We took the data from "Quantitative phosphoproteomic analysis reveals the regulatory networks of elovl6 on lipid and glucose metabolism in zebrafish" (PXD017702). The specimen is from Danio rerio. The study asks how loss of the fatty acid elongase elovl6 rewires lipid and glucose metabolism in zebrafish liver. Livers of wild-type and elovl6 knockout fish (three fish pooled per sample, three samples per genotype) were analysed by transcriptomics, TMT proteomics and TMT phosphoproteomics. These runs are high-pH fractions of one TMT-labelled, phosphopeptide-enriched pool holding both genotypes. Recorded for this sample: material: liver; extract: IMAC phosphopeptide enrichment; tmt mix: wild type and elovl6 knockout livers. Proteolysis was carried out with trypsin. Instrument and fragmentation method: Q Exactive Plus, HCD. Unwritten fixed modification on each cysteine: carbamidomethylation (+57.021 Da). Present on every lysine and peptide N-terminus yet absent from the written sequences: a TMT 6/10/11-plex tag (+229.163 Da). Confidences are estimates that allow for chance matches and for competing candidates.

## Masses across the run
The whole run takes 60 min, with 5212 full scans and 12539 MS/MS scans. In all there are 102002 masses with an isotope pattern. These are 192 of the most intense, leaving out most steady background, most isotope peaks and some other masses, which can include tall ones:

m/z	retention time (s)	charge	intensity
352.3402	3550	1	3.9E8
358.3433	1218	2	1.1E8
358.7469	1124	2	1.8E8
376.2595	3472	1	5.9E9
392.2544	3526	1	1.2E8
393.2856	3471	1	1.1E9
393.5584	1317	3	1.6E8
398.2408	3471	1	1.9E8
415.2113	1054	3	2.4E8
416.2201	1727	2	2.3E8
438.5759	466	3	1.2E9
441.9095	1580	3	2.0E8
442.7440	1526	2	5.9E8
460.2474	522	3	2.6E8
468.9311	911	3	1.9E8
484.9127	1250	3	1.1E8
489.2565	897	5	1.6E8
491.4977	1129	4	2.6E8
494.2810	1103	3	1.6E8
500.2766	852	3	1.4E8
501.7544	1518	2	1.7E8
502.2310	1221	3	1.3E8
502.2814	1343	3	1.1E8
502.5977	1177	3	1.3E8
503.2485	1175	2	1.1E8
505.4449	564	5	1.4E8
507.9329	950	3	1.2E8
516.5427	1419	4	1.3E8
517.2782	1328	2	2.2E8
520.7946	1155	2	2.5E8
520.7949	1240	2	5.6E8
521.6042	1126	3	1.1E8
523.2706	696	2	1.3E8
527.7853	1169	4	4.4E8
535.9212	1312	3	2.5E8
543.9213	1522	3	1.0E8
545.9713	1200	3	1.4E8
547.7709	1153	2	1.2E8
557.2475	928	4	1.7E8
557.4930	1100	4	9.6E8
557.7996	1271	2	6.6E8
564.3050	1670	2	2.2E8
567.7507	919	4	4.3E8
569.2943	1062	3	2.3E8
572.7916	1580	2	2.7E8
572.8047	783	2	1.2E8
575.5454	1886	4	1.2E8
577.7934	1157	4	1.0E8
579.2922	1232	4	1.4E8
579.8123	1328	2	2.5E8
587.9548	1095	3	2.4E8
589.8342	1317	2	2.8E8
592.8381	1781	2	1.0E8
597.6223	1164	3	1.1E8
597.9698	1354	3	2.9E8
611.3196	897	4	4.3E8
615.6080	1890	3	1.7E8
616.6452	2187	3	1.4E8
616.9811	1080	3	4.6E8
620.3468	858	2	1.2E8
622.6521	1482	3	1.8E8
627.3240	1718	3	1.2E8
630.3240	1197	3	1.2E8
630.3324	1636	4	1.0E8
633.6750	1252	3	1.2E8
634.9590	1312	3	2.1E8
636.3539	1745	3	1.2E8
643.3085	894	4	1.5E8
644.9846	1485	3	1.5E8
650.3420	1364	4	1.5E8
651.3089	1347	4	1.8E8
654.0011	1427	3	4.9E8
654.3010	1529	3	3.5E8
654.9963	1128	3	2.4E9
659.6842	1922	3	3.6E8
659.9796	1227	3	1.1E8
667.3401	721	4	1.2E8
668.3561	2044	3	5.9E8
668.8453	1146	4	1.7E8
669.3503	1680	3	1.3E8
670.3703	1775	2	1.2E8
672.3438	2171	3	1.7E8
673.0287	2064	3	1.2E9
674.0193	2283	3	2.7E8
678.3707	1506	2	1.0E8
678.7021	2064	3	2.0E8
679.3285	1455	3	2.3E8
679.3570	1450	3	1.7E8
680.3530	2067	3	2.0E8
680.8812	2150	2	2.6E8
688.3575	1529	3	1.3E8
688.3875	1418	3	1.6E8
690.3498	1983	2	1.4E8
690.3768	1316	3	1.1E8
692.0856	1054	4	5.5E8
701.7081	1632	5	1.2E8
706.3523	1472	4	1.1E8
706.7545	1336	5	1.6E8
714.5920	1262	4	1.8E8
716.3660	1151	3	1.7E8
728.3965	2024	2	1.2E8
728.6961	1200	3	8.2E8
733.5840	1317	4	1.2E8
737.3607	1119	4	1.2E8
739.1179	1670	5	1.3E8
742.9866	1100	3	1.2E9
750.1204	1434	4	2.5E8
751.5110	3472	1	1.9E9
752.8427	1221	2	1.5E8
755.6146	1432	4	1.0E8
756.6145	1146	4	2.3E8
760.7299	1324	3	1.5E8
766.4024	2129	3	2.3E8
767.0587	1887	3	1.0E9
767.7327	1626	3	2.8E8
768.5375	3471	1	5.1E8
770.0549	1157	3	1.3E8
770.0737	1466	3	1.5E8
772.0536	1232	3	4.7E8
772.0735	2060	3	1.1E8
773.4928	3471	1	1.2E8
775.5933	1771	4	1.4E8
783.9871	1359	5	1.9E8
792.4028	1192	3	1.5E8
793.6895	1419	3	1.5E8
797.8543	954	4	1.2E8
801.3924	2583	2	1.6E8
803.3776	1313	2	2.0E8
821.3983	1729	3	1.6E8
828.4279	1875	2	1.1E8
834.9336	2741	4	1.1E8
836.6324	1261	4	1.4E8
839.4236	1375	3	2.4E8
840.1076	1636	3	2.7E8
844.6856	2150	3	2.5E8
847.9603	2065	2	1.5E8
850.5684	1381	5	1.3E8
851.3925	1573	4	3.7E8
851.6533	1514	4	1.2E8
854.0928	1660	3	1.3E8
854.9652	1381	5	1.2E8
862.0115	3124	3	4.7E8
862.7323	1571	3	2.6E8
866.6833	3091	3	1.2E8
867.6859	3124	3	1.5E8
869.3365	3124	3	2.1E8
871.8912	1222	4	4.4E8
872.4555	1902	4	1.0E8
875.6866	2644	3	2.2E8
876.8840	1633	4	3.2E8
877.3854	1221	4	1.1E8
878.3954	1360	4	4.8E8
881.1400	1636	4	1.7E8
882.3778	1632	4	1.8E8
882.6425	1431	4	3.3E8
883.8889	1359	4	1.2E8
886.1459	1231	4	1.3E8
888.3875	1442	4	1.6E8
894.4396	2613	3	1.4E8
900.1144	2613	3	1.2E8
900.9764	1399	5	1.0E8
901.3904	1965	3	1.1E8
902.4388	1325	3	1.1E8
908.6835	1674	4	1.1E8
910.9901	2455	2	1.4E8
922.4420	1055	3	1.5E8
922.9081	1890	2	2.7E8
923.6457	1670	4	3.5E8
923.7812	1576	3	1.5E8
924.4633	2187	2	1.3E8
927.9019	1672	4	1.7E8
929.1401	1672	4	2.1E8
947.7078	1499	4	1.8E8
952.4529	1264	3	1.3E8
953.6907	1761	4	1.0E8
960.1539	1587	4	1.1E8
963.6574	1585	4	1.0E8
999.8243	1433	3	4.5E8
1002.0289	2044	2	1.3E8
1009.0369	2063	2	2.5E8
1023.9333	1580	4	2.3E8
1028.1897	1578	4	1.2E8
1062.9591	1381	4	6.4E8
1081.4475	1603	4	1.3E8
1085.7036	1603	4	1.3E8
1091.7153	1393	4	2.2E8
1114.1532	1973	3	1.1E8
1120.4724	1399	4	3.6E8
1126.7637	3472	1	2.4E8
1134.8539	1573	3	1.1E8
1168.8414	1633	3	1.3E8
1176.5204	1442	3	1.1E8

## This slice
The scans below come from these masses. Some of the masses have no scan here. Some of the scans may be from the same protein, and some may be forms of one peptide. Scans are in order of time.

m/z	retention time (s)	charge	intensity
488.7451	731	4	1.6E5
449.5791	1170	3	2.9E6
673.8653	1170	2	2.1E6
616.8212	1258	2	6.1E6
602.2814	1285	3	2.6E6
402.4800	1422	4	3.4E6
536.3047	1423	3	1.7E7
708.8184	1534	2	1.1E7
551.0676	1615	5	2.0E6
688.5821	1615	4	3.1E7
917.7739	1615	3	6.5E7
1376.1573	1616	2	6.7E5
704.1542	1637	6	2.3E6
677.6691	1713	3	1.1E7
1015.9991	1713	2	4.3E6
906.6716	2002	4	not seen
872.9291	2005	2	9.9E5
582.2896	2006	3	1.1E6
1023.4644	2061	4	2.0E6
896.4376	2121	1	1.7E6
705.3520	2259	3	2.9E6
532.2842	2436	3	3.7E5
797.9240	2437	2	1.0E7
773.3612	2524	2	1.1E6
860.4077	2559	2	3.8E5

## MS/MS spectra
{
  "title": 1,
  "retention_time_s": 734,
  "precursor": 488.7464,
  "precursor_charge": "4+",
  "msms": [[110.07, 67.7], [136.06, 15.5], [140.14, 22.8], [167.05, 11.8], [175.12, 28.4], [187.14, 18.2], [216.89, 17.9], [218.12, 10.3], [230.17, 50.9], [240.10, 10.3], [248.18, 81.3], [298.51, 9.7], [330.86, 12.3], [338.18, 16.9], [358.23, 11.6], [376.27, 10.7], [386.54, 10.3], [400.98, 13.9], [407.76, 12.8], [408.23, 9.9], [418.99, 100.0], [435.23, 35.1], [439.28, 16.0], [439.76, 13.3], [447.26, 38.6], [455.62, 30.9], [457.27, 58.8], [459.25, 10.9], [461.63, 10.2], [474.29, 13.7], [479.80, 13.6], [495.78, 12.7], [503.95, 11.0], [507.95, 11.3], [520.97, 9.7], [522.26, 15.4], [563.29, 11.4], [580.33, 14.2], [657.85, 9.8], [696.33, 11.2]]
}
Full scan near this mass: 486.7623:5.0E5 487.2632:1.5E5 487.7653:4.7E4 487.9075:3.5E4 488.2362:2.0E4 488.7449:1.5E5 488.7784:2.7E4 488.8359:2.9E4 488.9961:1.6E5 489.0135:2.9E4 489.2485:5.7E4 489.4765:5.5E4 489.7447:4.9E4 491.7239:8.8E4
Fragment annotation: y1 +R (175.12), y2 +Y (338.18), y3 +P (435.23), y3^2 (218.12), y4 +S (522.26), y6 +SS (696.33), b6-H3PO4^2 (447.26), b7-H3PO4^2 (495.78), immonium H (110.07), tag ion (230.17)
Putative IDs:
1) LTSRHS[Phospho]PPASSSPYR (70%)
2) LTS[Phospho]RHSPPASSSPYR (10%)
3) LT[Phospho]SRHSPPASSSPYR (5%)
4) another sequence or form (15%)
The peaks do not settle the modification site.
From: Inner nuclear membrane protein Man1 (lemd3, Q5TZH9)

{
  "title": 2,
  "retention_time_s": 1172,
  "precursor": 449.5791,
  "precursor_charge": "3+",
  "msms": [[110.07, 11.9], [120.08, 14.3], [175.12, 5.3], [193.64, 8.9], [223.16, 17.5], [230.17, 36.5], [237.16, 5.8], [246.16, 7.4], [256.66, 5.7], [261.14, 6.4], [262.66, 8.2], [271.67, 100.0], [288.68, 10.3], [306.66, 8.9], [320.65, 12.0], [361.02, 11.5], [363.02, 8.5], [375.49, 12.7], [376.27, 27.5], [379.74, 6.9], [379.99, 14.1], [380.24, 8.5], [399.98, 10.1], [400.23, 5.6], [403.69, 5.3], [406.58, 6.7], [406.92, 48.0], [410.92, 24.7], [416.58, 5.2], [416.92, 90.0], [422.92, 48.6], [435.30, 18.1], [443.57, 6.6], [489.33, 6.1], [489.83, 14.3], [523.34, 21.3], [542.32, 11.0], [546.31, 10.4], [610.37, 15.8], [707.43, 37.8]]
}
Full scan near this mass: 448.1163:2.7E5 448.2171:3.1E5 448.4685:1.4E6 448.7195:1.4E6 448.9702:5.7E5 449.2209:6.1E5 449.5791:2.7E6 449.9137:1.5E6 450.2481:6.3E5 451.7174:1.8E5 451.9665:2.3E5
Fragment annotation: y1 +K (376.27), y2 +F (523.34), y3 +S (610.37), y4 +P (707.43), b1^2 +R (193.64), b2^2 +S (237.16), b3^2 +S[Phospho] (320.65), b3-H3PO4 (542.32), b3-H3PO4^2 (271.67), b5-H2O^2 (403.69), p-H3PO4^3 (416.92), p-H2O^3 (443.57), immonium F (120.08), tag ion (230.17)
Putative IDs:
1) RSS[Phospho]PSFK (95%)
From: Cyclin-dependent kinase 13 (cdk13, E7F092)

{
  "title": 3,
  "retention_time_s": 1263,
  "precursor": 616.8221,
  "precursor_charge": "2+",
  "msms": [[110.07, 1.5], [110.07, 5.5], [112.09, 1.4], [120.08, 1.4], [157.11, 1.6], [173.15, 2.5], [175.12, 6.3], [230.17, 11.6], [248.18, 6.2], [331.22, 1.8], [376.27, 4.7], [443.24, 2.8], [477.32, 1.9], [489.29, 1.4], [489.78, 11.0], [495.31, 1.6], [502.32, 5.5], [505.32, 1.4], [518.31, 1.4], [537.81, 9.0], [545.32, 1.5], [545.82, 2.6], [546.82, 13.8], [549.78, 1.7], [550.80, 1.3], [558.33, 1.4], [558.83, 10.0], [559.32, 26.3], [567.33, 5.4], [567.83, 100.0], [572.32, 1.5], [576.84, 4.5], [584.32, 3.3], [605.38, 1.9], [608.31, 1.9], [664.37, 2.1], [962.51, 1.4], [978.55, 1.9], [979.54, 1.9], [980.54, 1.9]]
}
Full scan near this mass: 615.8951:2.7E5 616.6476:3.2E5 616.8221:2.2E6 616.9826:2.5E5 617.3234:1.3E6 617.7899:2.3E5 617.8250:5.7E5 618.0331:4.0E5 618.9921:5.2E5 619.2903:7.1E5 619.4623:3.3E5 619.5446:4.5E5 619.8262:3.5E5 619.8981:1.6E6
Fragment annotation: no assignments
Putative IDs: unidentified

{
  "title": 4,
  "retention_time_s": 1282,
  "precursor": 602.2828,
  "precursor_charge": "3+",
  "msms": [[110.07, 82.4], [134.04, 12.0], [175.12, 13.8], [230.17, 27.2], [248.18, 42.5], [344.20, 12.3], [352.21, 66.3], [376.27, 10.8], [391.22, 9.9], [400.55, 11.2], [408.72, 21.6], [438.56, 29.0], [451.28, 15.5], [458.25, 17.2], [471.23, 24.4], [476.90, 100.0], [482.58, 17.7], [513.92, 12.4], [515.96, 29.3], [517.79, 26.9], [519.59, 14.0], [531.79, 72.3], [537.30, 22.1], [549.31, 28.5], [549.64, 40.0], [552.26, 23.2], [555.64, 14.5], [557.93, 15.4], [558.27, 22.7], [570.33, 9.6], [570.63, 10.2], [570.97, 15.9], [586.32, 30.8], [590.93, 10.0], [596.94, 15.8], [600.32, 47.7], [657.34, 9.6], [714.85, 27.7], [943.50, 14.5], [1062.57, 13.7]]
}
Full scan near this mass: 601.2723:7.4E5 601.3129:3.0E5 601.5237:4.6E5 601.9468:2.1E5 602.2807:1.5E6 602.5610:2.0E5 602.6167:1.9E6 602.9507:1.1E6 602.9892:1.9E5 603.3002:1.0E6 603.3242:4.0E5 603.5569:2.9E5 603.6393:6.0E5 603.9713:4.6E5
Fragment annotation: y1 +D (134.04), b4^2 (344.20), b5^2 +E (408.72), b6^2 +V (458.25), b7 +F (1062.57), b7^2 (531.79), b8^2 +H (600.32), b9^2 +N (657.34), b10^2 +D (714.85), immonium H (110.07), tag ion (230.17)
Putative IDs:
1) SVRDEVFHNDQDD (99%)
From: WD repeat-containing protein 44 isoform X1 (wdr44, A0AC58JKE7)

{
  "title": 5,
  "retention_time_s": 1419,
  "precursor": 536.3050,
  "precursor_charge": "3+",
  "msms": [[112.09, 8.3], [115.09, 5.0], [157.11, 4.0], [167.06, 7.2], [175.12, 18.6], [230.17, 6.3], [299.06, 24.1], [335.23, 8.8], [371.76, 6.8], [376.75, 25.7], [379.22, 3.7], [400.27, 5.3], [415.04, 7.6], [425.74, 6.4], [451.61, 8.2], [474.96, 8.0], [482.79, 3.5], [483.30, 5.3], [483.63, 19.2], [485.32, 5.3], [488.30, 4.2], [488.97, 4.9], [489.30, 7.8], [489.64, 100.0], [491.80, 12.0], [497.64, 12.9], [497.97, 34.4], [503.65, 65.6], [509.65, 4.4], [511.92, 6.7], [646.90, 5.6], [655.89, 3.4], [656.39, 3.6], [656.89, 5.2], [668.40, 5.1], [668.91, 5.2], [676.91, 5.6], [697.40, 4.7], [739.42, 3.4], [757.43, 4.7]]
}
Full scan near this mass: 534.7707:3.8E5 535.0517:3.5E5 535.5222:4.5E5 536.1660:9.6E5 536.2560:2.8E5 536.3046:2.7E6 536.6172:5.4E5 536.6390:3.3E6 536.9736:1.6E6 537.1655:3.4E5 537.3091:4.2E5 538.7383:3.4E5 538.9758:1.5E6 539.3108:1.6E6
Fragment annotation: y1 +R (175.12), y6 (757.43), y6^2 (379.22), b2 +GI (400.27), b4^2 +LR (335.23), b5^2 +T[Phospho] (425.74), y1-H2O (157.11), y6-H2O (739.42), b5-H3PO4^2 (376.75), b7-H3PO4^2 (482.79), p-H3PO4^3 (503.65), immonium R-NH3 (112.09), tag ion (230.17)
Putative IDs:
1) GILRT[Phospho]PDTIRR (98%)
From: Clathrin heavy chain (cltca, A0A286YAZ4)

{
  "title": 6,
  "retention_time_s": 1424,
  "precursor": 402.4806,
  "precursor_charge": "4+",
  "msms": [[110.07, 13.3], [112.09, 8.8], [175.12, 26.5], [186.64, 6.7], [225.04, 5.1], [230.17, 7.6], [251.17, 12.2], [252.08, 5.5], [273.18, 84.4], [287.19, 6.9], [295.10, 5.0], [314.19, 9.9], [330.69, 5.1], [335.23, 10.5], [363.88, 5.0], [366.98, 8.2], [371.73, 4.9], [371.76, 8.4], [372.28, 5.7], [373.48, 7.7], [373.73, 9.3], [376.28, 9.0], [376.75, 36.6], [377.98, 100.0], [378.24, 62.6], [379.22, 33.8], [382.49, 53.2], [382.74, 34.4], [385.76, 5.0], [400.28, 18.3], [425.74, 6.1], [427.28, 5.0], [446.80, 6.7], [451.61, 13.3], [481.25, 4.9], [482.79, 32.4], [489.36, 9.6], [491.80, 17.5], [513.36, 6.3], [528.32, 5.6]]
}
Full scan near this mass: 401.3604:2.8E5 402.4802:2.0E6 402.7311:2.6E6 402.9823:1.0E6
The same neutral mass as scan 5, at another charge and at about the same time. Shared peaks include that scan's b2, b4^2, b5^2, y1 and y6^2.
Fragment annotation: y1 +R (175.12), y4^2 +TIR (273.18), y5^2 +D (330.69), y6^2 +P (379.22), b1 +G (287.19), b2 +I (400.28), b3 +L (513.36), b4^2 +R (335.23), b5^2 +T[Phospho] (425.74), y2-NH3 (314.19), y3-NH3 (427.28), y4-NH3 (528.32), b5-H3PO4^2 (376.75), b7-H3PO4^2 (482.79), a2 (372.28), p-H3PO4^4 (377.98), immonium R-NH3 (112.09), tag ion (230.17), p-H3PO4^4 13C (378.24)
Putative IDs:
1) GILRT[Phospho]PDTIRR (99%)
From: Clathrin heavy chain (cltca, A0A286YAZ4)

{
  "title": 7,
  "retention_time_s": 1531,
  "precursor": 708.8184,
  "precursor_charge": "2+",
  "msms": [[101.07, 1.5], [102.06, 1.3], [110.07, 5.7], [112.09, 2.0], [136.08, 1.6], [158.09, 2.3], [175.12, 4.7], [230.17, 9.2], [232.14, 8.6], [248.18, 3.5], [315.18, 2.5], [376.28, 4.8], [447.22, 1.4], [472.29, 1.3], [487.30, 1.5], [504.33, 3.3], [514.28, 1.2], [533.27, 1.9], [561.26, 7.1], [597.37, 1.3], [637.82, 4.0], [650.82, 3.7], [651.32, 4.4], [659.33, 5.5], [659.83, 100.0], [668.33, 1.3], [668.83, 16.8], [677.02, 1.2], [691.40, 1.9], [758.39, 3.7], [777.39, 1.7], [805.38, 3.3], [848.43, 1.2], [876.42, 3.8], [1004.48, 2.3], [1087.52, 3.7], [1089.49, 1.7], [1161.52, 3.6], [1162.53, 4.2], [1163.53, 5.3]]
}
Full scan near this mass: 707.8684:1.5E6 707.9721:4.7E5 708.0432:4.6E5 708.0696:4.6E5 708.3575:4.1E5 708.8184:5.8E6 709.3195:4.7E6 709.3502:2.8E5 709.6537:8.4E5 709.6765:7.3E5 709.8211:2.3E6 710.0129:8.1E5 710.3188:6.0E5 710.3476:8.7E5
Fragment annotation: y1 +R (175.12), y2 +G (232.14), b2 +GC (447.22), b3 +N (561.26), b5 +PF (805.38), b6 +A (876.42), b7 +Q (1004.48), y1-NH3 (158.09), y3-H3PO4 (315.18), y5-H3PO4 (514.28), y7-H3PO4 (758.39), b8-H3PO4 (1087.52), a3 (533.27), a5 (777.39), a6 (848.43), p-H3PO4^2 (659.83), immonium Q (101.07), immonium R-NH3 (112.09), tag ion (230.17)
Putative IDs:
1) GCNPFAQT[Phospho]GR (99%)
From: Rhophilin-2 (rhpn2, Q6TNR1)

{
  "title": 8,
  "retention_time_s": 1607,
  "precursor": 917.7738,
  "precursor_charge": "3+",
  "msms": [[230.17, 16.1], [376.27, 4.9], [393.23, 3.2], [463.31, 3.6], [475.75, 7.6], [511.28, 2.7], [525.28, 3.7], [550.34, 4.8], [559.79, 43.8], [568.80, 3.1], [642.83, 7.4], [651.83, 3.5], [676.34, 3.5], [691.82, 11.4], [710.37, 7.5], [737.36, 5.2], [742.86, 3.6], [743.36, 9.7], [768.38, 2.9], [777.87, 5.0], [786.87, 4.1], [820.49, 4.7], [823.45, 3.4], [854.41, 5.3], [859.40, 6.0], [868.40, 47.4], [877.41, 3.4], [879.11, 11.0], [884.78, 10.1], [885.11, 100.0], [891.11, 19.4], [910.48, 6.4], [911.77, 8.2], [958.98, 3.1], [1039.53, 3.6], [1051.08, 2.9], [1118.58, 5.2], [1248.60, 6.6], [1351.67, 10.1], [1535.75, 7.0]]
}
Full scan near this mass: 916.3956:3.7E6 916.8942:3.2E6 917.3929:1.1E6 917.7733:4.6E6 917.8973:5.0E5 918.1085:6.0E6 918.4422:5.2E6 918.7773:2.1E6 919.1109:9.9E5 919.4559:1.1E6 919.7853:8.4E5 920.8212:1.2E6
Fragment annotation: y1 +K (376.27), y2 +S (463.31), y3 +S (550.34), y4 +C (710.37), y5 +L (823.45), y6 +S (910.48), y7 +E (1039.53), y10 +PSQ (1351.67), y10^2 (676.34), y12 +PS (1535.75), y12^2 (768.38), b1 +Y (393.23), b4 +NTE (737.36), b6^2 +GR (475.75), b7^2 +V (525.28), y16-H3PO4^2 (958.98), b8-H3PO4 (1118.58), b8-H3PO4^2 (559.79), b10-H3PO4^2 (651.83), b10-H2O^2 (691.82), p-H3PO4^3 (885.11), p-H2O^3 (911.77), tag ion (230.17)
Putative IDs:
1) YNTEGRVS[Phospho]PSPSQESLCSSK (99%)
From: WD repeat-containing protein 44 isoform X1 (wdr44, A0AC58JKE7)

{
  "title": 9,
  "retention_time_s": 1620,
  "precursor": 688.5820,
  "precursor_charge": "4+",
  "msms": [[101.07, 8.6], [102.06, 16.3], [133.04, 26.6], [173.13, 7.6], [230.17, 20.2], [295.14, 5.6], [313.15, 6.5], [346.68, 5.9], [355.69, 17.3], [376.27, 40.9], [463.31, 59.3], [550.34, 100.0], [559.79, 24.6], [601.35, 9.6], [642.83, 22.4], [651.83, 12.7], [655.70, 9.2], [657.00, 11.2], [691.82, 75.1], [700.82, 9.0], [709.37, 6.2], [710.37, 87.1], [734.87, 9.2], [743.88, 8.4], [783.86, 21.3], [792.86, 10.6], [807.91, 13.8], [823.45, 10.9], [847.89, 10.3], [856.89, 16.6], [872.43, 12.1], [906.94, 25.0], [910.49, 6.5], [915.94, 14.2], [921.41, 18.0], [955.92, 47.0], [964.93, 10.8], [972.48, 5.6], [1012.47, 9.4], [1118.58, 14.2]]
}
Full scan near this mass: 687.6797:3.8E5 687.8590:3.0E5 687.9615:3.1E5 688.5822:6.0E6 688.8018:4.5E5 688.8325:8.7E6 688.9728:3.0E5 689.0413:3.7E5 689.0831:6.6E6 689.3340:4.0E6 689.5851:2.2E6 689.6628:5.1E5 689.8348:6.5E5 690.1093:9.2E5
The same neutral mass as scan 8, at another charge and at about the same time. The peaks in common include that scan's y1, y2, y3, y4, y5 and y6.
Fragment annotation: y1 +K (376.27), y2 +S (463.31), y3 +S (550.34), y4 +C (710.37), y4^2 (355.69), y5 +L (823.45), y6 +S (910.49), b10^2 (700.82), b12^2 +PS (792.86), b13^2 +Q (856.89), b14^2 +E (921.41), b15^2 +S (964.93), y4-H2O^2 (346.68), b8-H3PO4 (1118.58), b8-H3PO4^2 (559.79), b10-H3PO4^2 (651.83), b10-H2O^2 (691.82), b12-H3PO4^2 (743.88), b12-H2O^2 (783.86), b13-H3PO4^2 (807.91), b13-H2O^2 (847.89), b14-H3PO4^2 (872.43), b15-H3PO4^2 (915.94), b15-H2O^2 (955.92), b16-H3PO4^2 (972.48), b16-H2O^2 (1012.47), internal PSQ-H2O (295.14), internal PSQ (313.15), immonium Q (101.07), immonium E (102.06), immonium C(cam) (133.04), tag ion (230.17)
Putative IDs:
1) YNTEGRVS[Phospho]PSPSQESLCSSK (85%)
2) YNT[Phospho]EGRVSPSPSQESLCSSK (15%)
The peaks do not settle the modification site.
From: WD repeat-containing protein 44 isoform X1 (wdr44, A0AC58JKE7)

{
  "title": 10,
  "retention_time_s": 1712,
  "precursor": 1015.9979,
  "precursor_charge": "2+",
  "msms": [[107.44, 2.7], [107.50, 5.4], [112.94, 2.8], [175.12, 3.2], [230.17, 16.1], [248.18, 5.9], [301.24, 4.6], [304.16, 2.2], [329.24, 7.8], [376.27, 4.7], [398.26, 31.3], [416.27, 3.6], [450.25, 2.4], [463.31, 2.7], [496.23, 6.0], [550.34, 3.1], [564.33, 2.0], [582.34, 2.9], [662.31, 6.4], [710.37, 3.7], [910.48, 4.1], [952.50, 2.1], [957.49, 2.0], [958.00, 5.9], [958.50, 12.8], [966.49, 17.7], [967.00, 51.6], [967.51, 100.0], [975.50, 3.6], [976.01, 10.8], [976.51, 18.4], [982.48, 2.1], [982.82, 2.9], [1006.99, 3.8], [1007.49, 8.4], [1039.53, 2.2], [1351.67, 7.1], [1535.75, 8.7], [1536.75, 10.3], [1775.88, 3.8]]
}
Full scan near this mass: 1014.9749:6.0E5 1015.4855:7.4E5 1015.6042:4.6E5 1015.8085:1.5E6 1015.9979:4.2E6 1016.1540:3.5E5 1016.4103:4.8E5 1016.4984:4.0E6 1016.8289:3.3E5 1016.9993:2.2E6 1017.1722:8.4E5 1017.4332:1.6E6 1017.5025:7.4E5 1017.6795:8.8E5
Against scan 9, this peptide measures about 720.32 Da lighter. Shared peaks include scan 9's y1, y2, y3, y4 and y6.
Fragment annotation: y1 +K (376.27), y2 +S (463.31), y3 +S (550.34), y4 +C (710.37), y6 +SL (910.48), y7 +E (1039.53), y10 +PSQ (1351.67), y12 +PS (1535.75), b1 +V (329.24), b2 +S[Phospho] (496.23), b2-H3PO4 (398.26), b4-H3PO4 (582.34), b4-H2O (662.31), a1 (301.24), p-H3PO4^2 (967.00), p-H2O^2 (1006.99), p-NH3^2 (1007.49), tag ion (230.17), p-H3PO4^2 13C (967.51), y12 13C (1536.75)
Putative IDs:
1) VS[Phospho]PSPSQESLCSSK (99%)
From: WD repeat-containing protein 44 isoform X1 (wdr44, A0AC58JKE7)

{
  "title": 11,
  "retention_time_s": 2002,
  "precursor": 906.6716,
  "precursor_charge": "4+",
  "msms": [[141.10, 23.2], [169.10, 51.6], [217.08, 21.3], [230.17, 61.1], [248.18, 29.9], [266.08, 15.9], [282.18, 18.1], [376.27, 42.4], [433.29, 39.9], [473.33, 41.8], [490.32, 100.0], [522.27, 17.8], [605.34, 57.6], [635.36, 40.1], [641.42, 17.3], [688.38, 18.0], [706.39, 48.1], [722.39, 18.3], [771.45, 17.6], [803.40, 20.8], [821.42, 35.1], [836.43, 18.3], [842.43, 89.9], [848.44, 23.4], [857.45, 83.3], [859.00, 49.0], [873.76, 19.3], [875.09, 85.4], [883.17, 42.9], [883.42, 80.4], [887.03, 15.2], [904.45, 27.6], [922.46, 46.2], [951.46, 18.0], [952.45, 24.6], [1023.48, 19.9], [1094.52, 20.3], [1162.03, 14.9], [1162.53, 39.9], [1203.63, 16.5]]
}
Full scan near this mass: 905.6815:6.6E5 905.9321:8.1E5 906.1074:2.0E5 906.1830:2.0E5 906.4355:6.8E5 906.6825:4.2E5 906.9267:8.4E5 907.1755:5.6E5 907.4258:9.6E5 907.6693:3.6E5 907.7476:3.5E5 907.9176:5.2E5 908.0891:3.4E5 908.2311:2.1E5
Fragment annotation: y1 +K (376.27), y2 +G (433.29), y3 +G (490.32), y4 +D (605.34), y5 +T (706.39), y6 +D (821.42), y7 +T (922.46), y10 +PAL (1203.63), b2 +EY (522.27), b3 +I (635.36), b4 +S (722.39), b5 +N (836.43), b6 +D (951.46), y5-H2O (688.38), y6-H2O (803.40), y7-H2O (904.45), b17-H3PO4^2 (1162.03), internal PAL (282.18), tag ion (230.17), b17-H3PO4^2 13C (1162.53)
Putative IDs:
1) EYISNDAAQS[Phospho]DDDDKSQPALTDTDGGK (50%)
2) EYISNDAAQSDDDDKS[Phospho]QPALTDTDGGK (40%)
The peaks do not settle the modification site.
From: WD repeat-containing protein 44 isoform X1 (wdr44, A0AC58JKE7)

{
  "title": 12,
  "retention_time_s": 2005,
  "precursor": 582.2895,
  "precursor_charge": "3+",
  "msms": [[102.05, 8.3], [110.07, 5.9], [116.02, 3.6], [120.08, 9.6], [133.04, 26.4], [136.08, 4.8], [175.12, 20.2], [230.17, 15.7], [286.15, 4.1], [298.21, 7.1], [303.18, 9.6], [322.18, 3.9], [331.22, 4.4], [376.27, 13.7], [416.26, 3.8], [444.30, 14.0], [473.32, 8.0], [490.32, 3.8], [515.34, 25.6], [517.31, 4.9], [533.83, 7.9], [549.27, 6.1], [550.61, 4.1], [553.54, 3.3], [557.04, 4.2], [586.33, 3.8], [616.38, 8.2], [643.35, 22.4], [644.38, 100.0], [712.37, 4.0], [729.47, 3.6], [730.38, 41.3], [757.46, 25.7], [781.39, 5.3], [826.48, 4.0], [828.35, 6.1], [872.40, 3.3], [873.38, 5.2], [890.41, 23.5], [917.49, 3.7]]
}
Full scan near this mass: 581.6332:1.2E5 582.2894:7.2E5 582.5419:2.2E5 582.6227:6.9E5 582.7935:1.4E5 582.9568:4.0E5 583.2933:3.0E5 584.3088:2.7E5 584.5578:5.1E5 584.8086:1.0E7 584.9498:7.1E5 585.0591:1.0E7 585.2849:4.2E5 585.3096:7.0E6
Fragment annotation: y1 +R (175.12), y2 +Q (303.18), y3 +I (416.26), y4 +T (517.31), y7 +SGS[Phospho] (828.35), b1 +T (331.22), b2 +L (444.30), b3 +A (515.34), b4 +E (644.38), b5 +I (757.46), b6 +C (917.49), y2-NH3 (286.15), y5-H3PO4 (586.33), y6-H3PO4 (643.35), y6-H3PO4^2 (322.18), y7-H3PO4 (730.38), y8-H3PO4 (890.41), a4 (616.38), a5 (729.47), immonium E (102.05), immonium C(cam) (133.04), tag ion (230.17)
Putative IDs:
1) TLAEICSGS[Phospho]TIQR (98%)
From: Desmoglein-2-like protein (dsg2l, A0A8M2BIB6)

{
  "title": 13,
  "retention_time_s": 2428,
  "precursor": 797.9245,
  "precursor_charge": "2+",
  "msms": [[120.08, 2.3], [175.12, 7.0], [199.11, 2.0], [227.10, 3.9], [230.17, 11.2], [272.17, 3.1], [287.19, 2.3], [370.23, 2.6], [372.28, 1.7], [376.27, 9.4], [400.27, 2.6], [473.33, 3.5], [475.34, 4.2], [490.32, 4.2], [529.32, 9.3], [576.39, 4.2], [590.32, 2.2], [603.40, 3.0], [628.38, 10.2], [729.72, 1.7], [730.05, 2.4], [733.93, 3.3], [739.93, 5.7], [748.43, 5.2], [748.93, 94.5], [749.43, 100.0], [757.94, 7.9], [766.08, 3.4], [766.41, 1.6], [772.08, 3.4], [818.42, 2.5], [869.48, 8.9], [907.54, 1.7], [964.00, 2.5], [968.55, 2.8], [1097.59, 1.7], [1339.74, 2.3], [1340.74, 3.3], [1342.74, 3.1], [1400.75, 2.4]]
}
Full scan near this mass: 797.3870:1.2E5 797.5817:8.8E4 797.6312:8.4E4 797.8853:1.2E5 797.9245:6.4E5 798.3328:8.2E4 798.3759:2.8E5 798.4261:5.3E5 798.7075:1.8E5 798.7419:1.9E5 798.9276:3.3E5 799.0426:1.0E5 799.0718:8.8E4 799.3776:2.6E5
Fragment annotation: y1 +R (175.12), y5 (590.32), b1 +G (287.19), b2 +L (400.27), b3 +E (529.32), b4 +V (628.38), y8-H3PO4 (869.48), y9-H3PO4 (968.55), y10-H3PO4 (1097.59), b7-H3PO4 (907.54), a2 (372.28), p-H3PO4^2 (748.93), tag ion (230.17), p-H3PO4^2 13C (749.43)
Putative IDs:
1) GLEVPLS[Phospho]SSLQR (95%)
From: Tyrosine-protein kinase JAK2 isoform X1 (jak2b, A0AC58JHB9)

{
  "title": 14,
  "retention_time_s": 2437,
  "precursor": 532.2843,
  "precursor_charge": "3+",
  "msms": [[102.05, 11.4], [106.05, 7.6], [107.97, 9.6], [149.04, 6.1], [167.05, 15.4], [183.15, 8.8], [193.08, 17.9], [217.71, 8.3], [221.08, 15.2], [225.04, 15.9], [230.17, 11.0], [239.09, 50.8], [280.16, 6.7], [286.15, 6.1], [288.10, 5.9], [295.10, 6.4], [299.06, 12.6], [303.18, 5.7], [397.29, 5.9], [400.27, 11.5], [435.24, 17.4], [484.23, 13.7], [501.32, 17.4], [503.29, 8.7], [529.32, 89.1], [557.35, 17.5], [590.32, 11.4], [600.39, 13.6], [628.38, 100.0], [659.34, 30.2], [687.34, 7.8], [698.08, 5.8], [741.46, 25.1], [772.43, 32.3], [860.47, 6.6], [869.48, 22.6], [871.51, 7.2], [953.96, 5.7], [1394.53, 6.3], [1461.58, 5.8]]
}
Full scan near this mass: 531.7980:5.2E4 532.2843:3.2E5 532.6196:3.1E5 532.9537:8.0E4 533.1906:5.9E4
Same neutral mass as scan 13, in a different charge state and at about the same time. Recurring here: that scan's b2, b3, b4 and y5.
Fragment annotation: y2 +QR (303.18), y4 +SL (503.29), y5 +S (590.32), y8^2 +PLS[Phospho] (484.23), b2 +GL (400.27), b3 +E (529.32), b4 +V (628.38), y2-NH3 (286.15), y6-H3PO4 (659.34), y7-H3PO4 (772.43), y8-H3PO4 (869.48), y8-H3PO4^2 (435.24), a3 (501.32), a4 (600.39), immonium E (102.05), tag ion (230.17)
Putative IDs:
1) GLEVPLS[Phospho]SSLQR (95%)
From: Tyrosine-protein kinase JAK2 isoform X1 (jak2b, A0AC58JHB9)

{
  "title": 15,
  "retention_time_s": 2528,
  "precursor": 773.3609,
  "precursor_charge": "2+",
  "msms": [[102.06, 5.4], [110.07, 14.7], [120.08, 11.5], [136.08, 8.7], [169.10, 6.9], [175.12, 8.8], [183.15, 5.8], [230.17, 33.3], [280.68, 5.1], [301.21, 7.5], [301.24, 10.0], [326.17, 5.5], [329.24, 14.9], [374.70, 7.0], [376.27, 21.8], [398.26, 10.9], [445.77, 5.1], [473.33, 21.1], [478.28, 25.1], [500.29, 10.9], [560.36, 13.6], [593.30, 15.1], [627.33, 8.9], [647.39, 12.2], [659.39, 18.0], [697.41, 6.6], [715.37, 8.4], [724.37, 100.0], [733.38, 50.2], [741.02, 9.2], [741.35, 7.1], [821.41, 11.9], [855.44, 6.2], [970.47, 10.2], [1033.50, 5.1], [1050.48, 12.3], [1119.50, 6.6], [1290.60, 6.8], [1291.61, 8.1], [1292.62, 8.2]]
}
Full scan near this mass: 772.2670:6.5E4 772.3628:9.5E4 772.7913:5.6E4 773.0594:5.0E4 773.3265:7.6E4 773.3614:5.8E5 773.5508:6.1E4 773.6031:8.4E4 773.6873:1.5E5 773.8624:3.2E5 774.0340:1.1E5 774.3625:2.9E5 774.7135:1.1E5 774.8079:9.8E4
Fragment annotation: y1 +R (175.12), y4 +VFG (478.28), y5 +D (593.30), y7 +ID (821.41), y10 +GGD (1050.48), b1 +V (329.24), y11-H3PO4 (1119.50), b2-H3PO4 (398.26), b5-H3PO4 (627.33), b7-H3PO4 (855.44), b8-H3PO4 (970.47), a1 (301.24), p-H3PO4^2 (724.37), immonium F (120.08), tag ion (230.17)
Putative IDs:
1) VS[Phospho]GGDIDDVFGR (99%)
From: Syntaxin-7 (stx7l, A0AC58I6H3)

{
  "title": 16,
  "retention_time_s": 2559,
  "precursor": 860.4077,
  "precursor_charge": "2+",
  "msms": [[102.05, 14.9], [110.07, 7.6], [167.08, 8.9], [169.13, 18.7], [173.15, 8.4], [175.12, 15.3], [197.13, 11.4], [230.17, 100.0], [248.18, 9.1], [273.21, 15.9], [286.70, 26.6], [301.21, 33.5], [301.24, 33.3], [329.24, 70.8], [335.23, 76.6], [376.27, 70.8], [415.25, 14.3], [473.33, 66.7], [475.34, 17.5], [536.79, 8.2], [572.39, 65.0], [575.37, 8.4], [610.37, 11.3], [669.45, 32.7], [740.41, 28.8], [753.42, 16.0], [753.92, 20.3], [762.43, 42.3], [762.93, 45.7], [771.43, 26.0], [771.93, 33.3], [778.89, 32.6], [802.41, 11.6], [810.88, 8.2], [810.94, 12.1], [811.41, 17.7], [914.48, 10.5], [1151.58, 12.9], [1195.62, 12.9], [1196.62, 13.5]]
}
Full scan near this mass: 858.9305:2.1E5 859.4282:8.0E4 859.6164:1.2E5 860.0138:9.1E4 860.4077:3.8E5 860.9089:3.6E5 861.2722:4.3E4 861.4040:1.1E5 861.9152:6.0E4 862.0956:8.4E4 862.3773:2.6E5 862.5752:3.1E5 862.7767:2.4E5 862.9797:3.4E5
Fragment annotation: y1 +R (175.12), b1 +V (329.24), y8-H3PO4 (914.48), b4-H3PO4 (610.37), a1 (301.24), p-H3PO4^2 (811.41), tag ion (230.17)
Putative IDs:
1) VPT[Phospho]TVTNAVS[Phospho]WR (30%)
2) VPTT[Phospho]VTNAVS[Phospho]WR (25%)
3) VPT[Phospho]TVT[Phospho]NAVSWR (15%)
4) VPTT[Phospho]VT[Phospho]NAVSWR (15%)
5) another sequence or form (15%)
The peaks do not settle the modification site.
From: AP-1 complex subunit mu-2 (ap1m2, F1R3L9)

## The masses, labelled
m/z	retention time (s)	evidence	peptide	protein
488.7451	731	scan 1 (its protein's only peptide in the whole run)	LTSRHS[Phospho]PPASSSPYR (site uncertain)	lemd3 (rests on one peptide)
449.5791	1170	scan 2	RSS[Phospho]PSFK	cdk13
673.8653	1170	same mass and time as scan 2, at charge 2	RSS[Phospho]PSFK	cdk13
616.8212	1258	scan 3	unknown	-
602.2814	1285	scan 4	SVRDEVFHNDQDD	wdr44
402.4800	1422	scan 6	GILRT[Phospho]PDTIRR	cltca
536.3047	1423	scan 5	GILRT[Phospho]PDTIRR	cltca
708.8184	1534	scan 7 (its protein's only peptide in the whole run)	GCNPFAQT[Phospho]GR	rhpn2 (rests on one peptide)
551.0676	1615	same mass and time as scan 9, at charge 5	YNTEGRVS[Phospho]PSPSQESLCSSK (site uncertain)	wdr44
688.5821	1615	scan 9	YNTEGRVS[Phospho]PSPSQESLCSSK (site uncertain)	wdr44
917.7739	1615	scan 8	YNTEGRVS[Phospho]PSPSQESLCSSK	wdr44
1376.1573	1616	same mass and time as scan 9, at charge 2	YNTEGRVS[Phospho]PSPSQESLCSSK (site uncertain)	wdr44
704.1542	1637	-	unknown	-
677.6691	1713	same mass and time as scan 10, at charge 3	VS[Phospho]PSPSQESLCSSK	wdr44
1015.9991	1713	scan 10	VS[Phospho]PSPSQESLCSSK	wdr44
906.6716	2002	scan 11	EYISNDAAQS[Phospho]DDDDKSQPALTDTDGGK (site uncertain)	wdr44
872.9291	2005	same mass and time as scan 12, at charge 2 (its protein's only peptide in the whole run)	TLAEICSGS[Phospho]TIQR	dsg2l (rests on one peptide)
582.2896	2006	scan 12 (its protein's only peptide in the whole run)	TLAEICSGS[Phospho]TIQR	dsg2l (rests on one peptide)
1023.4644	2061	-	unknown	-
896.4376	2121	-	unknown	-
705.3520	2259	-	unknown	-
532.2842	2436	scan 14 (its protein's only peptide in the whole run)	GLEVPLS[Phospho]SSLQR	jak2b (rests on one peptide)
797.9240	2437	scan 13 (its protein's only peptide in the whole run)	GLEVPLS[Phospho]SSLQR	jak2b (rests on one peptide)
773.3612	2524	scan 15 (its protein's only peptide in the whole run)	VS[Phospho]GGDIDDVFGR	stx7l (rests on one peptide)
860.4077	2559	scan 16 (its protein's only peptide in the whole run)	VPT[Phospho]TVTNAVS[Phospho]WR (site uncertain)	ap1m2 (rests on one peptide)

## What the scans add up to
- Scans 4, 8, 9, 10 and 11: 4 peptides of WD repeat-containing protein 44 isoform X1 (wdr44, A0AC58JKE7). These scans cover residues 386-412, 448-460 and 546-565 of its 904 residues.